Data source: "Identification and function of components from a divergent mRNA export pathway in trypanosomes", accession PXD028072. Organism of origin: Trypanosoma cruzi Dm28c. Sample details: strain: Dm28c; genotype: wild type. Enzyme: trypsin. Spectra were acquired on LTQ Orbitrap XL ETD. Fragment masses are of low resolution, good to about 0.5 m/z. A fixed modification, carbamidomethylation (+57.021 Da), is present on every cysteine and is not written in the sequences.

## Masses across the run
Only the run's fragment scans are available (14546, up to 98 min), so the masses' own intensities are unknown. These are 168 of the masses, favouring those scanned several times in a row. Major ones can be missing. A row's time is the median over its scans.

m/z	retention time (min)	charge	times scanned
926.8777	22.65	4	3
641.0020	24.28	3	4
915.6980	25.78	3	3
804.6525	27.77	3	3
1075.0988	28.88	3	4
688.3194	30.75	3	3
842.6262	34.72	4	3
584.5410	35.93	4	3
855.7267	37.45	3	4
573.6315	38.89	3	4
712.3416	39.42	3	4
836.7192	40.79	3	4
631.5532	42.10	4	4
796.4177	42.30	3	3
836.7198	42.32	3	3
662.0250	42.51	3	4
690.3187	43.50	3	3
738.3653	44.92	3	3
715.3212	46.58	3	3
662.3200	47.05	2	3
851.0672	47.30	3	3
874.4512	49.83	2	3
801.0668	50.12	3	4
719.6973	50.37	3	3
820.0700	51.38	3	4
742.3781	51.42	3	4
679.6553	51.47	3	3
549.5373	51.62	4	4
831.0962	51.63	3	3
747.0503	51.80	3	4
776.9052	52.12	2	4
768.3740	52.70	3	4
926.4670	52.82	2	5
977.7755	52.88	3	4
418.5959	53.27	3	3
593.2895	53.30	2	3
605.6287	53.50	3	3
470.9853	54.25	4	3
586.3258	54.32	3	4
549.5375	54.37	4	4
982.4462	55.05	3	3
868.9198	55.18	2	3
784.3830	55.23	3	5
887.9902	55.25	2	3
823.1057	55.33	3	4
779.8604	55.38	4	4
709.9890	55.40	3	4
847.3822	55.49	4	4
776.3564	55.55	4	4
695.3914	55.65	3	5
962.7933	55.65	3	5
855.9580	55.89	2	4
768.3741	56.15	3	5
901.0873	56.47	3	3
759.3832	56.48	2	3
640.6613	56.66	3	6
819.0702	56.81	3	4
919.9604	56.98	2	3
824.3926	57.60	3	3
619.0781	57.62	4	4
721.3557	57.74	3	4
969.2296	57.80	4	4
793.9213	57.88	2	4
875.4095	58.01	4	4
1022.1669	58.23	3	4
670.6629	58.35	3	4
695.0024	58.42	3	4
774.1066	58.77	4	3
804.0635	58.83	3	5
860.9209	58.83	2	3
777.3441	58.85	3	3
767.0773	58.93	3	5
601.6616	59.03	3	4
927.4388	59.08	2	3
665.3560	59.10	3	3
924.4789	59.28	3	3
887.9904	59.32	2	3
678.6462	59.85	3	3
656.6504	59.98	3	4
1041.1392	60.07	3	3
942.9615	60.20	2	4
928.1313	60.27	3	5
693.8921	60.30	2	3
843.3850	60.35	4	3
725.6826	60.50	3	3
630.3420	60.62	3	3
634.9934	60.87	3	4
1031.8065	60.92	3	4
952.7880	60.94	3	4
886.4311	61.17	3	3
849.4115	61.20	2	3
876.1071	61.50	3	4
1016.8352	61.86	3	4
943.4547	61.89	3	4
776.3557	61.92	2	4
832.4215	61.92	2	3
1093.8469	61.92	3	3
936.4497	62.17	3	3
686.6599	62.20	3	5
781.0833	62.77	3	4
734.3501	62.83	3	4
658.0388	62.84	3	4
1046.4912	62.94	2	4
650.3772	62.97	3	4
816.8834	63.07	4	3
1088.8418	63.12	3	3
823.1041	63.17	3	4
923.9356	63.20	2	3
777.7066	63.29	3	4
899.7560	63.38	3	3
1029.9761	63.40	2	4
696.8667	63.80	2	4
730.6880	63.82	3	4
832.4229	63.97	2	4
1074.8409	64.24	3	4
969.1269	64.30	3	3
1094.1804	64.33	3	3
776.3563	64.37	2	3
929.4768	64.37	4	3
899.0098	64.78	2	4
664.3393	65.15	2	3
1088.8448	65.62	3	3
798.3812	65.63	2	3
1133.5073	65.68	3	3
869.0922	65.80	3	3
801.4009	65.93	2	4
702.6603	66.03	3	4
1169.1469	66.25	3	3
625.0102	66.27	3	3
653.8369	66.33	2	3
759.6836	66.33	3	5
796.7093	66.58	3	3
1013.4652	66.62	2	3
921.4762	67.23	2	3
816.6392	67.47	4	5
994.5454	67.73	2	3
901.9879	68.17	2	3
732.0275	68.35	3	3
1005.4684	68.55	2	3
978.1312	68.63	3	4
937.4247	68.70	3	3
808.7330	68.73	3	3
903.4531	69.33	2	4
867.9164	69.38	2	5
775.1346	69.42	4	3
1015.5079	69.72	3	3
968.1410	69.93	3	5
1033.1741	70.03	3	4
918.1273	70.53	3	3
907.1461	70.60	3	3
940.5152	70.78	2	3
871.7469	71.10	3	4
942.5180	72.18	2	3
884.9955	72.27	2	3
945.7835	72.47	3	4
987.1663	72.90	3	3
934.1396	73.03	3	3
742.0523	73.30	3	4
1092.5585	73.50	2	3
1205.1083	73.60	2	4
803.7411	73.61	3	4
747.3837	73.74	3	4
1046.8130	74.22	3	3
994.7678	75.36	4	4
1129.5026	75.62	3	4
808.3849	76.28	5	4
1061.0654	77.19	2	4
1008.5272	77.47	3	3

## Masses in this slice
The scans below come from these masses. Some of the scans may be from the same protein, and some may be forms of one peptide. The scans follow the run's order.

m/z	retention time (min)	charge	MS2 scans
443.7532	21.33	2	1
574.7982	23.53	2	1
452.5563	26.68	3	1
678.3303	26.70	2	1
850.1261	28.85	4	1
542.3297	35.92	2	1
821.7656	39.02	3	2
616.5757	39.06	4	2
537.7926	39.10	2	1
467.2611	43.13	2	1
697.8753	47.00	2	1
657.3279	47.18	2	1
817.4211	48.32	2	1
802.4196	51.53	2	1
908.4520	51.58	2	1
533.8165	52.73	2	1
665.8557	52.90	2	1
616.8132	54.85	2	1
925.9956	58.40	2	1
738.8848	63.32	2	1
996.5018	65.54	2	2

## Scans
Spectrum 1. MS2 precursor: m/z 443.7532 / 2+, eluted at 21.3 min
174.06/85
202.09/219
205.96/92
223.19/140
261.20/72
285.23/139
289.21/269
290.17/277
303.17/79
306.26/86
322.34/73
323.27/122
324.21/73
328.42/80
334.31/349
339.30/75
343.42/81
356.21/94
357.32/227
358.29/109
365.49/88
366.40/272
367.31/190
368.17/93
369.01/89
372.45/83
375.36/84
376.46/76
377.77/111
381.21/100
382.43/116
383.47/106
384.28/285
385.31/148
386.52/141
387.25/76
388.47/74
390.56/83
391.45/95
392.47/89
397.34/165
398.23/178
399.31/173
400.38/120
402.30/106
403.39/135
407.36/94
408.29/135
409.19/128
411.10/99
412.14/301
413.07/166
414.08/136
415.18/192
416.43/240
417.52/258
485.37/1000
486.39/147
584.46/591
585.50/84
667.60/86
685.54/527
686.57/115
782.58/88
Shortlist:
1) NSTVPIQK 98%
From: Putative heat shock protein 70 (Hsp70) (C4B63_8g61, A0A2V2VX32)
Marked peaks: 174.06 = a2, 202.09 = b2, 285.23 = b3-H2O, 303.17 = b3, 334.31 = y6-H2O++, 343.42 = y6++, 384.28 = b4-H2O, 402.30 = b4, 485.37 = y4, 486.39 = y4 iso1, 584.46 = y5, 585.50 = y5 iso1, 685.54 = y6, 686.57 = y6 iso1

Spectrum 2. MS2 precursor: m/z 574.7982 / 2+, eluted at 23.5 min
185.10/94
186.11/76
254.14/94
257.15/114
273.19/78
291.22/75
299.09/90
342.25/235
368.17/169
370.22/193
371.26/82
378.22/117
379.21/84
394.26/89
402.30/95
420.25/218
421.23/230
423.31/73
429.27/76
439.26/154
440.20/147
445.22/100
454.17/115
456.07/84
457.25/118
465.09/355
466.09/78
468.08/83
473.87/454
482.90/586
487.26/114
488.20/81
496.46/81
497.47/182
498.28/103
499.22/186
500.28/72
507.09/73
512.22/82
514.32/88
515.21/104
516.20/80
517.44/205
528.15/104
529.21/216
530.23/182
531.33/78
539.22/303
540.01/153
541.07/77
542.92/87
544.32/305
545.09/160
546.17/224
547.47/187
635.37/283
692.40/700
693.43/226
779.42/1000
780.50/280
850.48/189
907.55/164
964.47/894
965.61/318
Shortlist:
1) ALGGASGGLSSGSK 99%
From: 2-amino-3-ketobutyrate coenzyme A ligase, mitochondrial (TCDM_09537, V5BEA8)
Marked peaks: 185.10 = b2, 273.19 = y3-H2O, 291.22 = y3, 299.09 = b4, 342.25 = a5, 370.22 = b5, 378.22 = y4, 429.27 = a6, 439.26 = b6-H2O, 457.25 = b6, 465.09 = y5, 466.09 = y5 iso1, 473.87 = y12-H2O++, 482.90 = y12++, 514.32 = b7, 539.22 = y13++, 635.37 = y7, 692.40 = y8, 693.43 = y8 iso1, 779.42 = y9, 780.50 = y9 iso1, 850.48 = y10, 907.55 = y11, 964.47 = y12, 965.61 = y12 iso1

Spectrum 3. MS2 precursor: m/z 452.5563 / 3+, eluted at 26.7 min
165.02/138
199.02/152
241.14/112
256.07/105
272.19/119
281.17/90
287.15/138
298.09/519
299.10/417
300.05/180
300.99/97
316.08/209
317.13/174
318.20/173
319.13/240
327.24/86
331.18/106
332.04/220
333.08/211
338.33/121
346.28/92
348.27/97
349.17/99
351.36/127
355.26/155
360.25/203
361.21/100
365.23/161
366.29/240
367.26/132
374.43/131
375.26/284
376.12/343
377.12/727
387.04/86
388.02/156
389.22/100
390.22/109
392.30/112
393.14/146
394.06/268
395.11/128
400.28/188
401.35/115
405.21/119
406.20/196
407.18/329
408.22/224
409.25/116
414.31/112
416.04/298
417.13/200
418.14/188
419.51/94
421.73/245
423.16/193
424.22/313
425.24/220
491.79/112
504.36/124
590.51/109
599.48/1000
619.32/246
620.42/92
Shortlist:
1) GTSQHILDEAER 99%
From: CCT-beta (TCDM_04540, V5BL37)
Marked peaks: 375.26 = y3, 504.36 = y4, 599.48 = y10++, 619.32 = y5, 620.42 = y5 iso1

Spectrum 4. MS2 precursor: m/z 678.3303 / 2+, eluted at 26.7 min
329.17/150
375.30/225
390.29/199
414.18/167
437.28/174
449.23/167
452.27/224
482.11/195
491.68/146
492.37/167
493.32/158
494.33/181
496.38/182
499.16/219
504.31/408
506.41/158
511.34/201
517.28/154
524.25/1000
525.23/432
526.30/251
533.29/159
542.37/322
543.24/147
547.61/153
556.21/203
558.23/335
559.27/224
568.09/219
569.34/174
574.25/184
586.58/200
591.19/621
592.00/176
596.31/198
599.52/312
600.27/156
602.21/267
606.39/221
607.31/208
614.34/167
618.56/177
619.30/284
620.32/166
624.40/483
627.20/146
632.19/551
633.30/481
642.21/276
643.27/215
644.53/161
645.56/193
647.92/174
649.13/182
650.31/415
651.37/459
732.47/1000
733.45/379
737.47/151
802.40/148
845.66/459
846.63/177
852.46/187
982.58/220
The same neutral mass as scan 3, at another charge and at about the same time. Shared peaks include scan 3's y3, y4, y5 and y10++.
Shortlist:
1) GTSQHILDEAER 99%
From: CCT-beta (TCDM_04540, V5BL37)
Marked peaks: 375.30 = y3, 494.33 = b5-NH3, 504.31 = y4, 511.34 = b5, 599.52 = y10++, 606.39 = b6-H2O, 619.30 = y5, 624.40 = b6, 732.47 = y6, 733.45 = y6 iso1, 737.47 = b7, 845.66 = y7, 846.63 = y7 iso1, 852.46 = b8, 982.58 = y8

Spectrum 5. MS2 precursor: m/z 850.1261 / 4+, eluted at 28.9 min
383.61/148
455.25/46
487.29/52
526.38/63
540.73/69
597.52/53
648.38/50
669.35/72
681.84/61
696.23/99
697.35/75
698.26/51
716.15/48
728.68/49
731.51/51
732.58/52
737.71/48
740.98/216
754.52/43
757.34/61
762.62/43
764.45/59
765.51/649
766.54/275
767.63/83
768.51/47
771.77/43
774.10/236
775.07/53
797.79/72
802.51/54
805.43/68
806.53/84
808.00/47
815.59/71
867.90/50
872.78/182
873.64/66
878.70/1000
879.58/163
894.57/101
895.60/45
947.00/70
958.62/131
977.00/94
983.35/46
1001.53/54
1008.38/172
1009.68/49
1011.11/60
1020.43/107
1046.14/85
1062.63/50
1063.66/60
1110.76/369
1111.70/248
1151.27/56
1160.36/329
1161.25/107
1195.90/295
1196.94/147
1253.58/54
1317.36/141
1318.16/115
Shortlist:
1) ETQREEDDCGGTERPSAGDEVANEPAAAGGPPK 90%
From: Protein associated with differentiation 4 (ECC02_010984, A0A7J6XPW5)
Marked peaks: 383.61 = y9++, 455.25 = y5, 526.38 = y6, 597.52 = y7, 754.52 = b13++, 765.51 = y9, 766.54 = y9 iso1, 774.10 = b21+++, 867.90 = y19++, 878.70 = b24+++, 894.57 = y10, 895.60 = y10 iso1, 1008.38 = y11, 1046.14 = b19++, 1062.63 = y12-NH3, 1110.76 = b20++, 1160.36 = b21++, 1195.90 = b22++, 1317.36 = b24++

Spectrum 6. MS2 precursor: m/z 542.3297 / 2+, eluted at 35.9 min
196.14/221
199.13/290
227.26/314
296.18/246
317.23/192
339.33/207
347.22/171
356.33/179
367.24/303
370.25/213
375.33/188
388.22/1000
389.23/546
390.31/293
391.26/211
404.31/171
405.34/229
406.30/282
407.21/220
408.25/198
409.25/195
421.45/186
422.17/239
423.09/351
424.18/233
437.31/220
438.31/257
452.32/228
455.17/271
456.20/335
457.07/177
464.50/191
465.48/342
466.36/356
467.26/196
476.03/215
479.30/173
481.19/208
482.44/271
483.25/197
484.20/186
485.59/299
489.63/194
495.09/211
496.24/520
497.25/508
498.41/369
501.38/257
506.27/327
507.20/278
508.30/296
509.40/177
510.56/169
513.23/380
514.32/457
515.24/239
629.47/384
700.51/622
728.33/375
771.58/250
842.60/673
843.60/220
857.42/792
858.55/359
Shortlist:
1) QIAAAQIAAVK 99%
From: 2-amino-3-ketobutyrate coenzyme A ligase, mitochondrial (TCDM_09537, V5BEA8)
Marked peaks: 296.18 = b3-NH3, 317.23 = y3, 356.33 = a4, 367.24 = b4-NH3, 370.25 = y4-H2O, 388.22 = y4, 437.31 = b5-H2O, 438.31 = b5-NH3, 455.17 = b5, 501.38 = y5, 629.47 = y6, 700.51 = y7, 771.58 = y8, 842.60 = y9, 843.60 = y9 iso1

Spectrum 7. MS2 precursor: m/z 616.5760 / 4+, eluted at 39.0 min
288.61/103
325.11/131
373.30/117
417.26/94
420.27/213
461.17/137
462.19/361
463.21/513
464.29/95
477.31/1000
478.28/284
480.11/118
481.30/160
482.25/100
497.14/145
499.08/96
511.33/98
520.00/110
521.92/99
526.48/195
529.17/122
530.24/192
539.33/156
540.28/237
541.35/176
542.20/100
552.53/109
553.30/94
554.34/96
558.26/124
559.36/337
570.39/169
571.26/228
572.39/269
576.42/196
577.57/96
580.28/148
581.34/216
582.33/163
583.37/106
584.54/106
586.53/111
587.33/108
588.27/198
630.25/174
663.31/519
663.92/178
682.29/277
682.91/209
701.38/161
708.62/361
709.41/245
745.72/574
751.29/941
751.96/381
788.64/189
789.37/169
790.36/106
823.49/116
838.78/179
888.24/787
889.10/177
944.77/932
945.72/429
Shortlist:
1) VLQDAETKPQDVHDVVLVGGSTR 99%
From: Putative heat shock protein 70 (Hsp70) (C4B63_8g61, A0A2V2VX32)
Marked peaks: 420.27 = y4, 477.31 = y5, 478.28 = y5 iso1, 559.36 = b15+++ or y6-NH3, 570.39 = y11++, 576.42 = y6, 577.57 = y6 iso1, 663.31 = b12++ or b18+++, 708.62 = y20+++, 751.29 = y21+++, 788.64 = y8, 838.78 = b15++, 888.24 = b16++, 944.77 = b17++

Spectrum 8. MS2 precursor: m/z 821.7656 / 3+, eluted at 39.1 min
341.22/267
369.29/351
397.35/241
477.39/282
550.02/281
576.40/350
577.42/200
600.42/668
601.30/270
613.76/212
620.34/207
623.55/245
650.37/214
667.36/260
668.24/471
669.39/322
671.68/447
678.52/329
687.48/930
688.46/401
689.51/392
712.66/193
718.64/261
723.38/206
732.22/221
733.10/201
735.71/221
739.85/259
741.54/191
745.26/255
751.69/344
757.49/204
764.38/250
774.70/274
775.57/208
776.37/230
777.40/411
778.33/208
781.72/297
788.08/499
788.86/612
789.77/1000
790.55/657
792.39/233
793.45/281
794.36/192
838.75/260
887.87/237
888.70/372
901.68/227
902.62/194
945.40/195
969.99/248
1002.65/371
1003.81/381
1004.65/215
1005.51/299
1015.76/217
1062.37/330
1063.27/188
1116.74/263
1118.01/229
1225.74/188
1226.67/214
The same neutral mass as scan 7, at another charge and at about the same time. Shared peaks include scan 7's b15++, y5 and y6.
Shortlist:
1) VLQDAETKPQDVHDVVLVGGSTR 99%
From: Putative heat shock protein 70 (Hsp70) (C4B63_8g61, A0A2V2VX32)
Marked peaks: 341.22 = b3, 477.39 = y5, 576.40 = y6, 689.51 = y7, 741.54 = y14++, 757.49 = b7, 788.86 = b14++ or y22+++, 838.75 = b15++, 1002.65 = y10, 1062.37 = y20++, 1225.74 = b11

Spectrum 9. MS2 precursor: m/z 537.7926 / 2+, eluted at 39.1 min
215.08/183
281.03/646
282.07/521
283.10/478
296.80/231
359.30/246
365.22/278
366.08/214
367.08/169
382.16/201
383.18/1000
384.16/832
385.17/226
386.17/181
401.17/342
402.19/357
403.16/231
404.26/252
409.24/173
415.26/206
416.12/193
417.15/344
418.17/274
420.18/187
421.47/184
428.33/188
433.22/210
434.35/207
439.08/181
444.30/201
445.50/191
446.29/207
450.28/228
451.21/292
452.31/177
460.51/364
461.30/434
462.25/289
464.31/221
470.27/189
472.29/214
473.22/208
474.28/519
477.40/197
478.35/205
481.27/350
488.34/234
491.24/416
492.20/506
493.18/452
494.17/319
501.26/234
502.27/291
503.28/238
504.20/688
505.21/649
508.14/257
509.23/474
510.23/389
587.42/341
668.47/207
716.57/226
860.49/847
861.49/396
Shortlist:
1) LTGSEIDALR 90%
From: Eukaryotic translation initiation factor 3 subunit E (TCDM_09509, V5BEE1)
Marked peaks: 215.08 = b2, 359.30 = y3 or b4, 402.19 = y7++, 470.27 = b5-H2O, 474.28 = y4, 481.27 = y9++, 488.34 = b5, 587.42 = y5, 716.57 = y6 or b7, 860.49 = y8, 861.49 = y8 iso1

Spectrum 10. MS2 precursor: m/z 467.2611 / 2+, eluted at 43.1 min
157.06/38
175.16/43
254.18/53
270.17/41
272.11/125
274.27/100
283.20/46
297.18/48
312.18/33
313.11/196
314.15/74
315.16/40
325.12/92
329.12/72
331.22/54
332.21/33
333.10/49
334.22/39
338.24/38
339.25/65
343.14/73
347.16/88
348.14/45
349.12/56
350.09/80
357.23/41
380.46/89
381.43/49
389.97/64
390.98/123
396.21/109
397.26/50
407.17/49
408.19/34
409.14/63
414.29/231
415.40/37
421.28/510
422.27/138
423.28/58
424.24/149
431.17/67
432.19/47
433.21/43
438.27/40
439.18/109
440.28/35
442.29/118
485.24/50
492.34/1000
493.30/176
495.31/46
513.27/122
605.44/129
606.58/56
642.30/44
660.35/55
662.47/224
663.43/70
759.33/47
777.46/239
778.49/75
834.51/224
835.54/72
Shortlist:
1) VGDGLAFVR 99%
From: Putative spermidine synthase (C4B63_183g15, A0A2V2UPI9)
Marked peaks: 175.16 = y1, 254.18 = b3-H2O, 272.11 = b3, 274.27 = y2, 329.12 = b4, 414.29 = a5, 421.28 = y3, 422.27 = y3 iso1, 424.24 = b5-H2O, 442.29 = b5, 492.34 = y4, 493.30 = y4 iso1, 495.31 = b6-H2O, 513.27 = b6, 605.44 = y5, 606.58 = y5 iso1, 642.30 = b7-H2O, 660.35 = b7, 662.47 = y6, 663.43 = y6 iso1, 777.46 = y7, 778.49 = y7 iso1, 834.51 = y8, 835.54 = y8 iso1

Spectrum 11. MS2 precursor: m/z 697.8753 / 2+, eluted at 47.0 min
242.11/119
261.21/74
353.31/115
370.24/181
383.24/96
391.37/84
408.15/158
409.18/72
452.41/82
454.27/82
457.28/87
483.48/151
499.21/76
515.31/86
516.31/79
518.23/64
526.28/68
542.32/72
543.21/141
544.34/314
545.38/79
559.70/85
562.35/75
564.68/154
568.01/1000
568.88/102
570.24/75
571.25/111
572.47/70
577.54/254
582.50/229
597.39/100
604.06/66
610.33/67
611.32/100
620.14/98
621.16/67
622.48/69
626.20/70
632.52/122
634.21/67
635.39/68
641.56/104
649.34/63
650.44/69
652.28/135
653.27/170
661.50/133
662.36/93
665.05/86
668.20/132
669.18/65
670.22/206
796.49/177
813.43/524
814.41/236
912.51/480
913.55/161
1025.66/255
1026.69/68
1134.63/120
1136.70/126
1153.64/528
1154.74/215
Shortlist:
1) IQQLVQNYFGGK 99%
From: Putative heat shock protein 70 (Hsp70) (C4B63_8g61, A0A2V2VX32)
Marked peaks: 242.11 = b2, 261.21 = y3, 353.31 = b3-NH3, 370.24 = b3, 408.15 = y4, 571.25 = y5, 577.54 = y10++, 582.50 = b5, 641.56 = y11++, 796.49 = a7 or y7-NH3, 813.43 = y7, 814.41 = y7 iso1, 912.51 = y8, 913.55 = y8 iso1, 1025.66 = y9, 1026.69 = y9 iso1, 1134.63 = b9, 1153.64 = y10, 1154.74 = y10 iso1

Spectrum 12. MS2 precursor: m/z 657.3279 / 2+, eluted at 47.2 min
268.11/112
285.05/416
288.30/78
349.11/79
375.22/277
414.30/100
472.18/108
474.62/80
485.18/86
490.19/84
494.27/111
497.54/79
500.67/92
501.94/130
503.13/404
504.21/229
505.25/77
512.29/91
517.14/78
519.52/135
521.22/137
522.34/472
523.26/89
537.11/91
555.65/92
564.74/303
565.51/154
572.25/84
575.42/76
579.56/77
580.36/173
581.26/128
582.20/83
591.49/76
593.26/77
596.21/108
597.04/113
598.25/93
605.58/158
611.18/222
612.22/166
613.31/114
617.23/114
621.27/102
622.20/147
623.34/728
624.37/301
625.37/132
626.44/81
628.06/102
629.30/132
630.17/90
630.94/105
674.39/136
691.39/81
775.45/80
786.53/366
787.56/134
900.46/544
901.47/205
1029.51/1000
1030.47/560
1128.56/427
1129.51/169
Shortlist:
1) NAVENYTFSLR 99%
From: Putative heat shock protein 70 (Hsp70) (C4B63_8g61, A0A2V2VX32)
Marked peaks: 268.11 = b3-NH3, 285.05 = b3, 288.30 = y2, 375.22 = y3, 414.30 = b4, 522.34 = y4, 523.26 = y4 iso1, 564.74 = y9++, 591.49 = y10-H2O++, 623.34 = y5, 624.37 = y5 iso1, 691.39 = b6, 775.45 = b7-NH3, 786.53 = y6, 787.56 = y6 iso1, 900.46 = y7, 901.47 = y7 iso1, 1029.51 = y8, 1030.47 = y8 iso1, 1128.56 = y9, 1129.51 = y9 iso1

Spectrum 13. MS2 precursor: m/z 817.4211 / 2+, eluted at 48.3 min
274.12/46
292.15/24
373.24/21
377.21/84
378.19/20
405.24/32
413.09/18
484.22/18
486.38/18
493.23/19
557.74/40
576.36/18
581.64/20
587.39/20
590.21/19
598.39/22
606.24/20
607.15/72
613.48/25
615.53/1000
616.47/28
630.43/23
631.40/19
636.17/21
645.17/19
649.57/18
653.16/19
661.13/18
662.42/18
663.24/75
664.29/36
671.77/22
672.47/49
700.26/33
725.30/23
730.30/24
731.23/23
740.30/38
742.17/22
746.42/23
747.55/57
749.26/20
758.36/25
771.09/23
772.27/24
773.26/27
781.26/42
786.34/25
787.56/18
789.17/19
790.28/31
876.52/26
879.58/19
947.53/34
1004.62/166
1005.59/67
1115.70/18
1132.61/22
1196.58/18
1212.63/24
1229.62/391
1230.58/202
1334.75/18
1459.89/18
Shortlist:
1) FSGLPQGEACTIVVR 90%
2) FSGLPQGAECTIVVR 5%
These differ by one swap of neighbours.
From: CCT-beta (TCDM_04540, V5BL37)
Marked peaks, assuming the first: 292.15 = b3, 373.24 = y3, 377.21 = a4, 405.24 = b4, 486.38 = y4, 587.39 = y5, 613.48 = b6-NH3, 615.53 = y11++, 630.43 = b6, 747.55 = y6, 947.53 = y8, 1004.62 = y9, 1005.59 = y9 iso1, 1132.61 = y10, 1212.63 = y11-NH3, 1229.62 = y11, 1230.58 = y11 iso1

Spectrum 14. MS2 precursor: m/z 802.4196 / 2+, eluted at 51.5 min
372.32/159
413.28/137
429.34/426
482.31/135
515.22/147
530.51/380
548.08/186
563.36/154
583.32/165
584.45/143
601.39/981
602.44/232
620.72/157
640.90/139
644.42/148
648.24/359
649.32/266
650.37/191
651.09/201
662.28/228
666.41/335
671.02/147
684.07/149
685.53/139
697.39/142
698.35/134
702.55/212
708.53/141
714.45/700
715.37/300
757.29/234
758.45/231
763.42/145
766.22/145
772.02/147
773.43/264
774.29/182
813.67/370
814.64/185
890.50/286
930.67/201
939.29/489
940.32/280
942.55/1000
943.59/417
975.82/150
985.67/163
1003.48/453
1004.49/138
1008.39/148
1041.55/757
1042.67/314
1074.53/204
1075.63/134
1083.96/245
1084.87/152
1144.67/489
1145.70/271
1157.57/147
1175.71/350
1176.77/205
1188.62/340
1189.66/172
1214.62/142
Shortlist:
1) TGEQFVEVLATGPQK 99%
From: Protein associated with differentiation 4 (ECC02_010984, A0A7J6XPW5)
Marked peaks: 372.32 = y3, 429.34 = y4, 530.51 = y5, 563.36 = b5, 583.32 = y6-H2O, 601.39 = y6, 602.44 = y6 iso1, 644.42 = b6-H2O, 662.28 = b6, 714.45 = y7, 715.37 = y7 iso1, 773.43 = b7-H2O, 813.67 = y8, 814.64 = y8 iso1, 890.50 = b8, 942.55 = y9, 943.59 = y9 iso1, 985.67 = b9-H2O, 1003.48 = b9, 1004.49 = b9 iso1, 1041.55 = y10, 1042.67 = y10 iso1, 1074.53 = b10, 1075.63 = b10 iso1, 1157.57 = b11-H2O, 1175.71 = b11, 1176.77 = b11 iso1, 1188.62 = y11, 1189.66 = y11 iso1, 1214.62 = b12-H2O

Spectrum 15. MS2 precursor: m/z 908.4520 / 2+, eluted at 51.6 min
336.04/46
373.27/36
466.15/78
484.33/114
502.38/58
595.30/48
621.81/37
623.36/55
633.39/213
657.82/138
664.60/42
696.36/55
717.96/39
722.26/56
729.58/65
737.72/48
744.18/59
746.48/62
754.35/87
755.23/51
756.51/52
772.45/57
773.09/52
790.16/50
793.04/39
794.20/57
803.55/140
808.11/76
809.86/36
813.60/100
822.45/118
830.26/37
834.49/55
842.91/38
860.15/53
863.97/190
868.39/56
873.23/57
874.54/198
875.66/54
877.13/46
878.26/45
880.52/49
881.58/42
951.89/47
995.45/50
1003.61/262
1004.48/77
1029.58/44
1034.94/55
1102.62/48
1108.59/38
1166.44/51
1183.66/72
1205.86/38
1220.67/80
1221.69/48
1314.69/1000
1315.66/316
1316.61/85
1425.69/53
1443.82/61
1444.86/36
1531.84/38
Shortlist:
1) ATLSEPDVEAGITLEDR 99%
From: Putative heat shock protein 70 (Hsp70) (C4B63_8g61, A0A2V2VX32)
Marked peaks: 373.27 = b4, 484.33 = b5-H2O, 502.38 = b5, 633.39 = y5, 657.82 = y12++, 696.36 = b7-H2O, 746.48 = y6, 803.55 = y7, 813.60 = b8 or y15-H2O++, 822.45 = y15++, 863.97 = y16-H2O++, 874.54 = y8, 875.66 = y8 iso1, 1003.61 = y9, 1004.48 = y9 iso1, 1102.62 = y10, 1183.66 = b12, 1314.69 = y12, 1315.66 = y12 iso1, 1425.69 = y13-H2O, 1443.82 = y13, 1444.86 = y13 iso1

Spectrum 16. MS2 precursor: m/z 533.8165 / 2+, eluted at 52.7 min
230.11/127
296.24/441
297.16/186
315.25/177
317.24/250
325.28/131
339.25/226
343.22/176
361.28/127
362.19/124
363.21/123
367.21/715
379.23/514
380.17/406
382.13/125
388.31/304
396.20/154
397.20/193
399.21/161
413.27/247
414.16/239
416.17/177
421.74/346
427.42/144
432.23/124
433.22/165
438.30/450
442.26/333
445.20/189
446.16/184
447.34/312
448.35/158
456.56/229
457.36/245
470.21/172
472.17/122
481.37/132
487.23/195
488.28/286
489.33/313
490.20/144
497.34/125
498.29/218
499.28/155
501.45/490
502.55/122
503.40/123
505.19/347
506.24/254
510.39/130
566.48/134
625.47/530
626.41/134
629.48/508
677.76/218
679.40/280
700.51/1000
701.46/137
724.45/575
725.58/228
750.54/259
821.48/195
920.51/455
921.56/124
Relative to scan 6, this peptide measures about 17.03 Da lighter. Shared peaks include scan 6's y3, y4, y5, y6 and y7. Moved by the same mass: scan 6's b5 to 438.30.
Shortlist:
1) (pyro)-QIAAAQIAAVK 99%
From: 2-amino-3-ketobutyrate coenzyme A ligase, mitochondrial (TCDM_09537, V5BEA8)
Marked peaks: 296.24 = b3, 315.25 = y6++, 317.24 = y3, 339.25 = a4, 367.21 = b4, 388.31 = y4, 421.74 = y9++, 438.30 = b5, 501.45 = y5, 502.55 = y5 iso1, 566.48 = b6, 629.48 = y6, 679.40 = b7, 700.51 = y7, 701.46 = y7 iso1, 750.54 = b8, 821.48 = b9, 920.51 = b10, 921.56 = b10 iso1

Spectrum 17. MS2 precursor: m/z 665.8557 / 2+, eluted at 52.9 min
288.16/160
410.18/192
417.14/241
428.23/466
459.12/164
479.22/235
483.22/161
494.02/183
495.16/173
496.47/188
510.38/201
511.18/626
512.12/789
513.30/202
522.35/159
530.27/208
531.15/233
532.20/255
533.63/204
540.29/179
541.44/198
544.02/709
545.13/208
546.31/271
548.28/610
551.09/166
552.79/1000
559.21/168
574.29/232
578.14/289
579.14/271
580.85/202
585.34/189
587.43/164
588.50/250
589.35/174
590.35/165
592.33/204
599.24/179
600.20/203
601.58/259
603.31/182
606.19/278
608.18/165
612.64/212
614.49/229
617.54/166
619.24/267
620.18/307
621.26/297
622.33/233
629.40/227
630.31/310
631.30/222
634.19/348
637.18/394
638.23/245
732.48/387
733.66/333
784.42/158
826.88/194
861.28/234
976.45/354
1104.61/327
Shortlist:
1) LIQDEALMELR 99%
From: Kinesin-like protein (TCDM_02185, V5B6Q5)
Marked peaks: 288.16 = y2, 417.14 = y3, 530.27 = y4-H2O, 548.28 = y4, 552.79 = y9++, 599.24 = b5, 732.48 = y6, 861.28 = y7, 976.45 = y8, 1104.61 = y9

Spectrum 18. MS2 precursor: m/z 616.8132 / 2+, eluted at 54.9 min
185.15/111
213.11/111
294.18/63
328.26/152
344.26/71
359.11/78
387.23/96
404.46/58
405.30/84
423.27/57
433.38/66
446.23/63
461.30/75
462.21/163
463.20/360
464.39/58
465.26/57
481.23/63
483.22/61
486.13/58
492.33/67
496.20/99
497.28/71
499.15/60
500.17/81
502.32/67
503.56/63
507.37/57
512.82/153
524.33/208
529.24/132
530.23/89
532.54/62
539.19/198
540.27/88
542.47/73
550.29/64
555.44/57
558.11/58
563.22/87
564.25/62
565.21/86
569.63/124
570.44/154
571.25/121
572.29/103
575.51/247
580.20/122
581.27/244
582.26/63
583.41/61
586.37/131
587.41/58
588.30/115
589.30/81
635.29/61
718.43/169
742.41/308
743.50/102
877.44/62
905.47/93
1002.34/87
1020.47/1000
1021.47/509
Shortlist:
1) LVDYFATEFK 99%
From: Putative heat shock protein 70 (Hsp70) (C4B63_8g61, A0A2V2VX32)
Marked peaks: 185.15 = a2, 213.11 = b2, 294.18 = y2, 328.26 = b3, 405.30 = y3-H2O, 423.27 = y3, 463.20 = a4, 507.37 = y4-NH3, 524.33 = y4, 742.41 = y6, 743.50 = y6 iso1, 905.47 = y7, 1020.47 = y8, 1021.47 = y8 iso1

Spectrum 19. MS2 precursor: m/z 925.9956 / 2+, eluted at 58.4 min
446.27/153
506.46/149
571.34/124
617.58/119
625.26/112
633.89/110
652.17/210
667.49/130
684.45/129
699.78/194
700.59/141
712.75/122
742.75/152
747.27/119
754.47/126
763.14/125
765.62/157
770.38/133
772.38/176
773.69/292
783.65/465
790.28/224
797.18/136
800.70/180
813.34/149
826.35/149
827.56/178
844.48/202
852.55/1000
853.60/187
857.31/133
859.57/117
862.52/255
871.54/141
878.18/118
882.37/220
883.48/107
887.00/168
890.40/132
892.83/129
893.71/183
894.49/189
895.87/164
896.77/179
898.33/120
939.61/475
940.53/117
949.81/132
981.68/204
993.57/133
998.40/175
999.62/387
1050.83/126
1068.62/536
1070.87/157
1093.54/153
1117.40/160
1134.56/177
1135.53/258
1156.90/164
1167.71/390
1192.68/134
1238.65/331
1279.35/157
Shortlist:
1) AEEGLLAVESPPLVAAER 90%
From: Protein associated with differentiation 4 (ECC02_010984, A0A7J6XPW5)
Marked peaks: 446.27 = y4, 684.45 = b7, 783.65 = b8, 852.55 = y8, 853.60 = y8 iso1, 894.49 = b9-H2O, 939.61 = y9, 940.53 = y9 iso1, 999.62 = b10, 1068.62 = y10, 1167.71 = y11, 1238.65 = y12

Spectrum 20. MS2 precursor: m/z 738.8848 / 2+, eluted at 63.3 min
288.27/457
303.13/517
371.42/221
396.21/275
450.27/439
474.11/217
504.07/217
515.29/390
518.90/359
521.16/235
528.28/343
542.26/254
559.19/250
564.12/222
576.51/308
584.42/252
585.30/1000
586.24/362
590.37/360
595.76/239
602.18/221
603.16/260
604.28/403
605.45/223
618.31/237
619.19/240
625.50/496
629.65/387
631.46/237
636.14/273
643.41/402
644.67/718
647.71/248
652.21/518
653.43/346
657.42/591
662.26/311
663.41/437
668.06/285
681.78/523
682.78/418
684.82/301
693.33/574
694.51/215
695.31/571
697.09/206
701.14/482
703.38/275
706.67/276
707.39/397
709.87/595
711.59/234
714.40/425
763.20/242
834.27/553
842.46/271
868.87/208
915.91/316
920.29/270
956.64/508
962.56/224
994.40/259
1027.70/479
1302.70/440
Shortlist:
1) (ac)-M(ox)LFANQAQQVLR 99%
From: CCT-beta (TCDM_04540, V5BL37)
Marked peaks: 288.27 = y2, 303.13 = b2, 450.27 = b3, 515.29 = y4, 521.16 = b4, 618.31 = b5-NH3, 625.50 = y5-H2O, 643.41 = y5, 644.67 = y11++, 714.40 = y6, 834.27 = b7, 842.46 = y7, 956.64 = y8, 962.56 = b8, 1027.70 = y9, 1302.70 = b11

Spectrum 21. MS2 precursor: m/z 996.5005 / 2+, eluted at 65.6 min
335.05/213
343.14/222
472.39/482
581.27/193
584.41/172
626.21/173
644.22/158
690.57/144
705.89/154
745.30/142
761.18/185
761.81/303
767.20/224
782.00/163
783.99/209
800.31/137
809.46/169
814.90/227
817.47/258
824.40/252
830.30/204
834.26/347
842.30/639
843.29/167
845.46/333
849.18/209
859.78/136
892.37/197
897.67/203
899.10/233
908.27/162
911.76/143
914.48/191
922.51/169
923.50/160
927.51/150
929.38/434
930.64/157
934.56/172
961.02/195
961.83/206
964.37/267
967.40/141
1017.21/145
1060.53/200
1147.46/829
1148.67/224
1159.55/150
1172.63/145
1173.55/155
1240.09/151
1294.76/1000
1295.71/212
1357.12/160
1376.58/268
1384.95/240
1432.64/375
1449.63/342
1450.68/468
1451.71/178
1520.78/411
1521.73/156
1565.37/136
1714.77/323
Shortlist:
1) LIVTDGVFSMDGDVAPLDK 99%
From: 2-amino-3-ketobutyrate coenzyme A ligase, mitochondrial (TCDM_09537, V5BEA8)
Marked peaks: 472.39 = y4, 581.27 = b6-H2O, 817.47 = a8, 834.26 = y16++, 845.46 = b8, 914.48 = b9-H2O, 929.38 = y9, 1060.53 = y10, 1147.46 = y11, 1294.76 = y12, 1295.71 = y12 iso1, 1376.58 = y13-NH3, 1449.63 = b14, 1450.68 = y14, 1451.71 = y14 iso1, 1520.78 = b15, 1521.73 = b15 iso1

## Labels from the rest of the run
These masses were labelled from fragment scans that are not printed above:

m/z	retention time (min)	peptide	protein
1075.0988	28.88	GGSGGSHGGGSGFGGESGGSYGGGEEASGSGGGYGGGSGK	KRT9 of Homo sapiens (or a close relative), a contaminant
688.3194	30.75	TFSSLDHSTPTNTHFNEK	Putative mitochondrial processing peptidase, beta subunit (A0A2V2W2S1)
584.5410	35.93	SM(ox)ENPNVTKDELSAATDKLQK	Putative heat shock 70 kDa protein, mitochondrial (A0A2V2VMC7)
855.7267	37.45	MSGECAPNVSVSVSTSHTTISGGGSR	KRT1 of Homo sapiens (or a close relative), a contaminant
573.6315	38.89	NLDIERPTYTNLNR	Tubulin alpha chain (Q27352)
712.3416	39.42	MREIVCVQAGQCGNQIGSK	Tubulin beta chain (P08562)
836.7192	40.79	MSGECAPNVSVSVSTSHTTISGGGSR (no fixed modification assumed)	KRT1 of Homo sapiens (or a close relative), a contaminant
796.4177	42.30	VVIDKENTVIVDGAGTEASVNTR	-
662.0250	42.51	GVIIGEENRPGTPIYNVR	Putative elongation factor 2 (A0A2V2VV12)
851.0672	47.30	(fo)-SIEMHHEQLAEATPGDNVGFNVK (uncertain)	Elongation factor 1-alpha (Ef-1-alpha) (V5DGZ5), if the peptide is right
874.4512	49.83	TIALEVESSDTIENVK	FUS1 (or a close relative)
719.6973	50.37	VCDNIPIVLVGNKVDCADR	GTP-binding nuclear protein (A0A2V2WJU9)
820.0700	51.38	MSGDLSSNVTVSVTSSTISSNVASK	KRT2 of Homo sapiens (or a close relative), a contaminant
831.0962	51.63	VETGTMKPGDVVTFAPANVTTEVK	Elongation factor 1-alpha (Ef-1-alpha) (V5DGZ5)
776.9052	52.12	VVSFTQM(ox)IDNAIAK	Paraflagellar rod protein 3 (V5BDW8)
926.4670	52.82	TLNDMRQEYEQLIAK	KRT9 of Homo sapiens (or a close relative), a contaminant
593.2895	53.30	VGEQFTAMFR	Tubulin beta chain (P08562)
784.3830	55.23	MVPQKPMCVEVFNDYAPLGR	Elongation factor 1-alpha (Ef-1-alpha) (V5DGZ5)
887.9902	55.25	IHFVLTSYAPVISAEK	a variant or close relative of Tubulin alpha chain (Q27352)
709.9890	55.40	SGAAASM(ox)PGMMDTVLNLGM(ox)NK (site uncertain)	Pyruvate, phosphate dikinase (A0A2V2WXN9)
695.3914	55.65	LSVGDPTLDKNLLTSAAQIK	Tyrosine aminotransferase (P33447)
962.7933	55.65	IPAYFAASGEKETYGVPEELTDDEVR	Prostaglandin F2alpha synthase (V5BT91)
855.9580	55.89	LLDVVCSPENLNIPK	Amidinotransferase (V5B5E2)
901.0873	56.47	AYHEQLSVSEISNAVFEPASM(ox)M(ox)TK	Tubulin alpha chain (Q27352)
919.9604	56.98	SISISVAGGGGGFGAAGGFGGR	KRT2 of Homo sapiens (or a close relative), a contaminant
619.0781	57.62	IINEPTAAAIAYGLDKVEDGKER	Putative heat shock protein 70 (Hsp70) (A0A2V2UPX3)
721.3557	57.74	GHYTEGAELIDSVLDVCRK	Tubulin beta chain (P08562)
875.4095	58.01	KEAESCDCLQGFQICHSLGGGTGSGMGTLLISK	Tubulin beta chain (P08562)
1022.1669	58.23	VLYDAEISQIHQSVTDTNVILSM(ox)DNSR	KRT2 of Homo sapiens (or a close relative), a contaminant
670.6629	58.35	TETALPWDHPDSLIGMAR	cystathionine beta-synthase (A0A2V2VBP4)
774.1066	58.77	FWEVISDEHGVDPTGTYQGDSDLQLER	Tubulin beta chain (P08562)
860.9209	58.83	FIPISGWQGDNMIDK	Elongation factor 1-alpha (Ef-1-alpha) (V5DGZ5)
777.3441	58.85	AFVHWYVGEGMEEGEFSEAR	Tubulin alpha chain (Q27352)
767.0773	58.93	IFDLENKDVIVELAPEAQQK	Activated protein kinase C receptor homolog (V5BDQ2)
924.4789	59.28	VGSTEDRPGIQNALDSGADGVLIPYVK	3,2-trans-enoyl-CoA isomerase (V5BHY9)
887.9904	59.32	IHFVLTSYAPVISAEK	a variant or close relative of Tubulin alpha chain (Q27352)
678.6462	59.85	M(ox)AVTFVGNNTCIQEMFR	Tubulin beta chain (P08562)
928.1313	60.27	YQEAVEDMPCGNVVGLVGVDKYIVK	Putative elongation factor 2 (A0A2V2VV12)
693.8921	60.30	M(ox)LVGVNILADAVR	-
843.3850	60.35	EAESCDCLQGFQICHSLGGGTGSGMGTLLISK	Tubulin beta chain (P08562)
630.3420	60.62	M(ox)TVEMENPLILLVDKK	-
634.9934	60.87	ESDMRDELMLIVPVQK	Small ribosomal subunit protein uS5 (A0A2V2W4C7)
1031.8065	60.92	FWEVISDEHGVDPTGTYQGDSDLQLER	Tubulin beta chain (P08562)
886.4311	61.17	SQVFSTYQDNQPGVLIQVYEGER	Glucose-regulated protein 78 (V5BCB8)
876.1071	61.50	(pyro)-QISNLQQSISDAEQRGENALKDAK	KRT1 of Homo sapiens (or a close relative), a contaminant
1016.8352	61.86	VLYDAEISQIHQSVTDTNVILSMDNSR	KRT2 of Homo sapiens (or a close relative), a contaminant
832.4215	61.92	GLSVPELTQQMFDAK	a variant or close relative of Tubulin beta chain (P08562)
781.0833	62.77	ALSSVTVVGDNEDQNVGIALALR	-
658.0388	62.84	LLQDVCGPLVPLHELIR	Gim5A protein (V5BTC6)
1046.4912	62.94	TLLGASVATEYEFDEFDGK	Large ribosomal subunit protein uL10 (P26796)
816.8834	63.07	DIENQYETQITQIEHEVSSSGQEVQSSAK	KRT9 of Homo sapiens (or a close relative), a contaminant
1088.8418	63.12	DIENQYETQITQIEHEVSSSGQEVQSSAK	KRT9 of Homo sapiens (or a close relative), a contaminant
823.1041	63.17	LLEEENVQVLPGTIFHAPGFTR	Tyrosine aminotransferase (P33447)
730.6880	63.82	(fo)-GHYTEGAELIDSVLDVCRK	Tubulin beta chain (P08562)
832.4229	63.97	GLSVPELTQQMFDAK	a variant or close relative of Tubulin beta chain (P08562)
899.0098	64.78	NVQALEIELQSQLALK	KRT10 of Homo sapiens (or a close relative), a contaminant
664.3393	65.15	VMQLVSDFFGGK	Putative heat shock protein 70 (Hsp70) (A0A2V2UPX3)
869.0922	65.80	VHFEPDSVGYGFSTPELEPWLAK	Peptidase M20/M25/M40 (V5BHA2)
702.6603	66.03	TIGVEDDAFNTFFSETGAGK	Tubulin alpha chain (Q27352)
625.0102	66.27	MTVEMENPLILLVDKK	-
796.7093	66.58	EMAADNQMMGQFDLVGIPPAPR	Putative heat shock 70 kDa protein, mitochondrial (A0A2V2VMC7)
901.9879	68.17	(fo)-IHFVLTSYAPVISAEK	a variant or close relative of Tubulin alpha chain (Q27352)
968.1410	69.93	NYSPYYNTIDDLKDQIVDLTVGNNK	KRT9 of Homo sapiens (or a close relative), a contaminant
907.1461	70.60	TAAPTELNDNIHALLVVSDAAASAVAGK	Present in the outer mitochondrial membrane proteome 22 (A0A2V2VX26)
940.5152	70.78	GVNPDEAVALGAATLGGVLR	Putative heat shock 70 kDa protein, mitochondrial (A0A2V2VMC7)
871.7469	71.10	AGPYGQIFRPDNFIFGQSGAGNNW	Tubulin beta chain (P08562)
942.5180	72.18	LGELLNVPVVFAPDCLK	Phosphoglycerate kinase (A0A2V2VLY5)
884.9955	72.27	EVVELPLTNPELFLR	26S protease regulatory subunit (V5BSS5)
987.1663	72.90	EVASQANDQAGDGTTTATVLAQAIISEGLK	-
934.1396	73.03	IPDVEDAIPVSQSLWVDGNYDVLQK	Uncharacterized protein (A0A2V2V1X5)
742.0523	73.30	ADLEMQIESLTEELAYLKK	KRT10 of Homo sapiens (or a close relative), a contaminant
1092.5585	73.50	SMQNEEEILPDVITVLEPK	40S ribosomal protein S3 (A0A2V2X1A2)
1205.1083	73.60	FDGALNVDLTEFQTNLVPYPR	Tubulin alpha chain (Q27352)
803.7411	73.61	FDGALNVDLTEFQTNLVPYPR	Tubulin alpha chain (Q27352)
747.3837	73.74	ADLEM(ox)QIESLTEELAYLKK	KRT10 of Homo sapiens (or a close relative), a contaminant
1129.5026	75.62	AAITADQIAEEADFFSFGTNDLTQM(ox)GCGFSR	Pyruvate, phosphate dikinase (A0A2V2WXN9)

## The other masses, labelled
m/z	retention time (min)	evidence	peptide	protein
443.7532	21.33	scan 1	NSTVPIQK	Putative heat shock protein 70 (Hsp70) (A0A2V2VX32)
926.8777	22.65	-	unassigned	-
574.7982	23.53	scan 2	ALGGASGGLSSGSK	2-amino-3-ketobutyrate coenzyme A ligase, mitochondrial (V5BEA8)
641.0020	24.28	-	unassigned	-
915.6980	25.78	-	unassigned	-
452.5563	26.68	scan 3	GTSQHILDEAER	CCT-beta (V5BL37)
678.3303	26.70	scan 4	GTSQHILDEAER	CCT-beta (V5BL37)
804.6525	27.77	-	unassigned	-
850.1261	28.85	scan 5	ETQREEDDCGGTERPSAGDEVANEPAAAGGPPK	Protein associated with differentiation 4 (A0A7J6XPW5)
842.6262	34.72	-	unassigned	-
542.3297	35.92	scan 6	QIAAAQIAAVK	2-amino-3-ketobutyrate coenzyme A ligase, mitochondrial (V5BEA8)
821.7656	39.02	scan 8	VLQDAETKPQDVHDVVLVGGSTR	Putative heat shock protein 70 (Hsp70) (A0A2V2VX32)
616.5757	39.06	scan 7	VLQDAETKPQDVHDVVLVGGSTR	Putative heat shock protein 70 (Hsp70) (A0A2V2VX32)
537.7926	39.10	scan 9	LTGSEIDALR	Eukaryotic translation initiation factor 3 subunit E (V5BEE1)
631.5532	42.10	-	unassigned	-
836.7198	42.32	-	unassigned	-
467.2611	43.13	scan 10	VGDGLAFVR	Putative spermidine synthase (A0A2V2UPI9)
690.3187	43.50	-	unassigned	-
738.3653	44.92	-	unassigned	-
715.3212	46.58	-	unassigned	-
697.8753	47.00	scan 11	IQQLVQNYFGGK	Putative heat shock protein 70 (Hsp70) (A0A2V2VX32)
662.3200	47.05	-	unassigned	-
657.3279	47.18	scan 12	NAVENYTFSLR	Putative heat shock protein 70 (Hsp70) (A0A2V2VX32)
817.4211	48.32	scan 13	FSGLPQGEACTIVVR	CCT-beta (V5BL37)
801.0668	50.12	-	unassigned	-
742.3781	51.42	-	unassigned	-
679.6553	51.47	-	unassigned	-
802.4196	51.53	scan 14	TGEQFVEVLATGPQK	Protein associated with differentiation 4 (A0A7J6XPW5)
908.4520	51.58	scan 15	ATLSEPDVEAGITLEDR	Putative heat shock protein 70 (Hsp70) (A0A2V2VX32)
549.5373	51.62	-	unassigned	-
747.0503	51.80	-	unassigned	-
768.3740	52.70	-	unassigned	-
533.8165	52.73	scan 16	(pyro)-QIAAAQIAAVK	2-amino-3-ketobutyrate coenzyme A ligase, mitochondrial (V5BEA8)
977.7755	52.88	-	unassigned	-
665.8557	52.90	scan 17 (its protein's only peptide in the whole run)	LIQDEALMELR	Kinesin-like protein (V5B6Q5) (rests on one peptide)
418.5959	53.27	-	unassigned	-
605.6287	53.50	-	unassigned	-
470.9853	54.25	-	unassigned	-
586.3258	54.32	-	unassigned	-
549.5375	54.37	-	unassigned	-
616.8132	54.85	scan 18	LVDYFATEFK	Putative heat shock protein 70 (Hsp70) (A0A2V2VX32)
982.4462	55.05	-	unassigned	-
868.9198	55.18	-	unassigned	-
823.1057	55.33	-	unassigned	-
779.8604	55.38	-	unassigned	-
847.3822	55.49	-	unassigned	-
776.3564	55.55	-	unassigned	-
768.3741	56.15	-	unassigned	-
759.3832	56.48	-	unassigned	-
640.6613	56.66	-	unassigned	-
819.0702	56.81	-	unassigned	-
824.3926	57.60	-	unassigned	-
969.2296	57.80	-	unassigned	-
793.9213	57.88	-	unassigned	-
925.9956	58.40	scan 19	AEEGLLAVESPPLVAAER	Protein associated with differentiation 4 (A0A7J6XPW5)
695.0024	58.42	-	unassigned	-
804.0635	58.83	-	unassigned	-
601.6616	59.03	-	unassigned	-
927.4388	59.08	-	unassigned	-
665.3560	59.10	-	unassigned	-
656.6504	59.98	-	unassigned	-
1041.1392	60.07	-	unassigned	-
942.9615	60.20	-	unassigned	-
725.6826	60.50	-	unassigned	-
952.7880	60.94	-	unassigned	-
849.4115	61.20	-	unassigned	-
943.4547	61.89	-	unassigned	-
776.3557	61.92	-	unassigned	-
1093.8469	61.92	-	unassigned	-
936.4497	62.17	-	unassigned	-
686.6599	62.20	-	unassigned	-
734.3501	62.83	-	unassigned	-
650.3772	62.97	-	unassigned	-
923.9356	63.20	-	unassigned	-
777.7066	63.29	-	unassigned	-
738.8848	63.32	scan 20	(ac)-M(ox)LFANQAQQVLR	CCT-beta (V5BL37)
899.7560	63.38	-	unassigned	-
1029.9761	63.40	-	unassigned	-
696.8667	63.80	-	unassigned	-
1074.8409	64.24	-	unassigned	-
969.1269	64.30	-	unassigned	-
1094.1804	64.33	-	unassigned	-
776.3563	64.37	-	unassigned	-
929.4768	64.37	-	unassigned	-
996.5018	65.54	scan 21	LIVTDGVFSMDGDVAPLDK	2-amino-3-ketobutyrate coenzyme A ligase, mitochondrial (V5BEA8)
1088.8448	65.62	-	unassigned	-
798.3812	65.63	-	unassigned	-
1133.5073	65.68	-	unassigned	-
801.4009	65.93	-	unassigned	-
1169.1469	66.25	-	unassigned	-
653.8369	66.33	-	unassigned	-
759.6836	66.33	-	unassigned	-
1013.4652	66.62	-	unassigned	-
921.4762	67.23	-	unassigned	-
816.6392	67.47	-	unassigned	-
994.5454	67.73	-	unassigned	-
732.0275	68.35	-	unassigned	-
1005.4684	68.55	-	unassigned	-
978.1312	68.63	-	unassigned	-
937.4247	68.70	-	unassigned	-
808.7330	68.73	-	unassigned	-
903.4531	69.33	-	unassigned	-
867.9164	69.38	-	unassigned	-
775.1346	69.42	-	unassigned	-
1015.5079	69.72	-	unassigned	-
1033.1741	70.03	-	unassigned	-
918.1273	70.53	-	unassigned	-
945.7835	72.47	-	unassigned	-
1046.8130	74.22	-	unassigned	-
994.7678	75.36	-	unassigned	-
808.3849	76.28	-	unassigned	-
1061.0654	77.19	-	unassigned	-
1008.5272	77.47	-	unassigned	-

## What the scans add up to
- Scans 1, 7, 8, 11, 12, 15 and 18: 6 peptides of Putative heat shock protein 70 (Hsp70) (C4B63_8g61, A0A2V2VX32). These scans cover residues 236-245, 319-341, 345-356, 416-423 and 539-566 of its 645 residues.
- Scans 2, 6, 16 and 21: 3 peptides of 2-amino-3-ketobutyrate coenzyme A ligase, mitochondrial (TCDM_09537, V5BEA8). These scans cover residues 15-25, 184-202 and 252-265 of its 404 residues.
- Scans 3, 4, 13 and 20: 3 peptides of CCT-beta (TCDM_04540, V5BL37). These scans cover residues 1-12 and 361-387 of its 529 residues.
- Scans 5, 14 and 19: 3 peptides of Protein associated with differentiation 4 (ECC02_010984, A0A7J6XPW5). These scans cover residues 2-16, 301-333 and 577-594 of its 617 residues.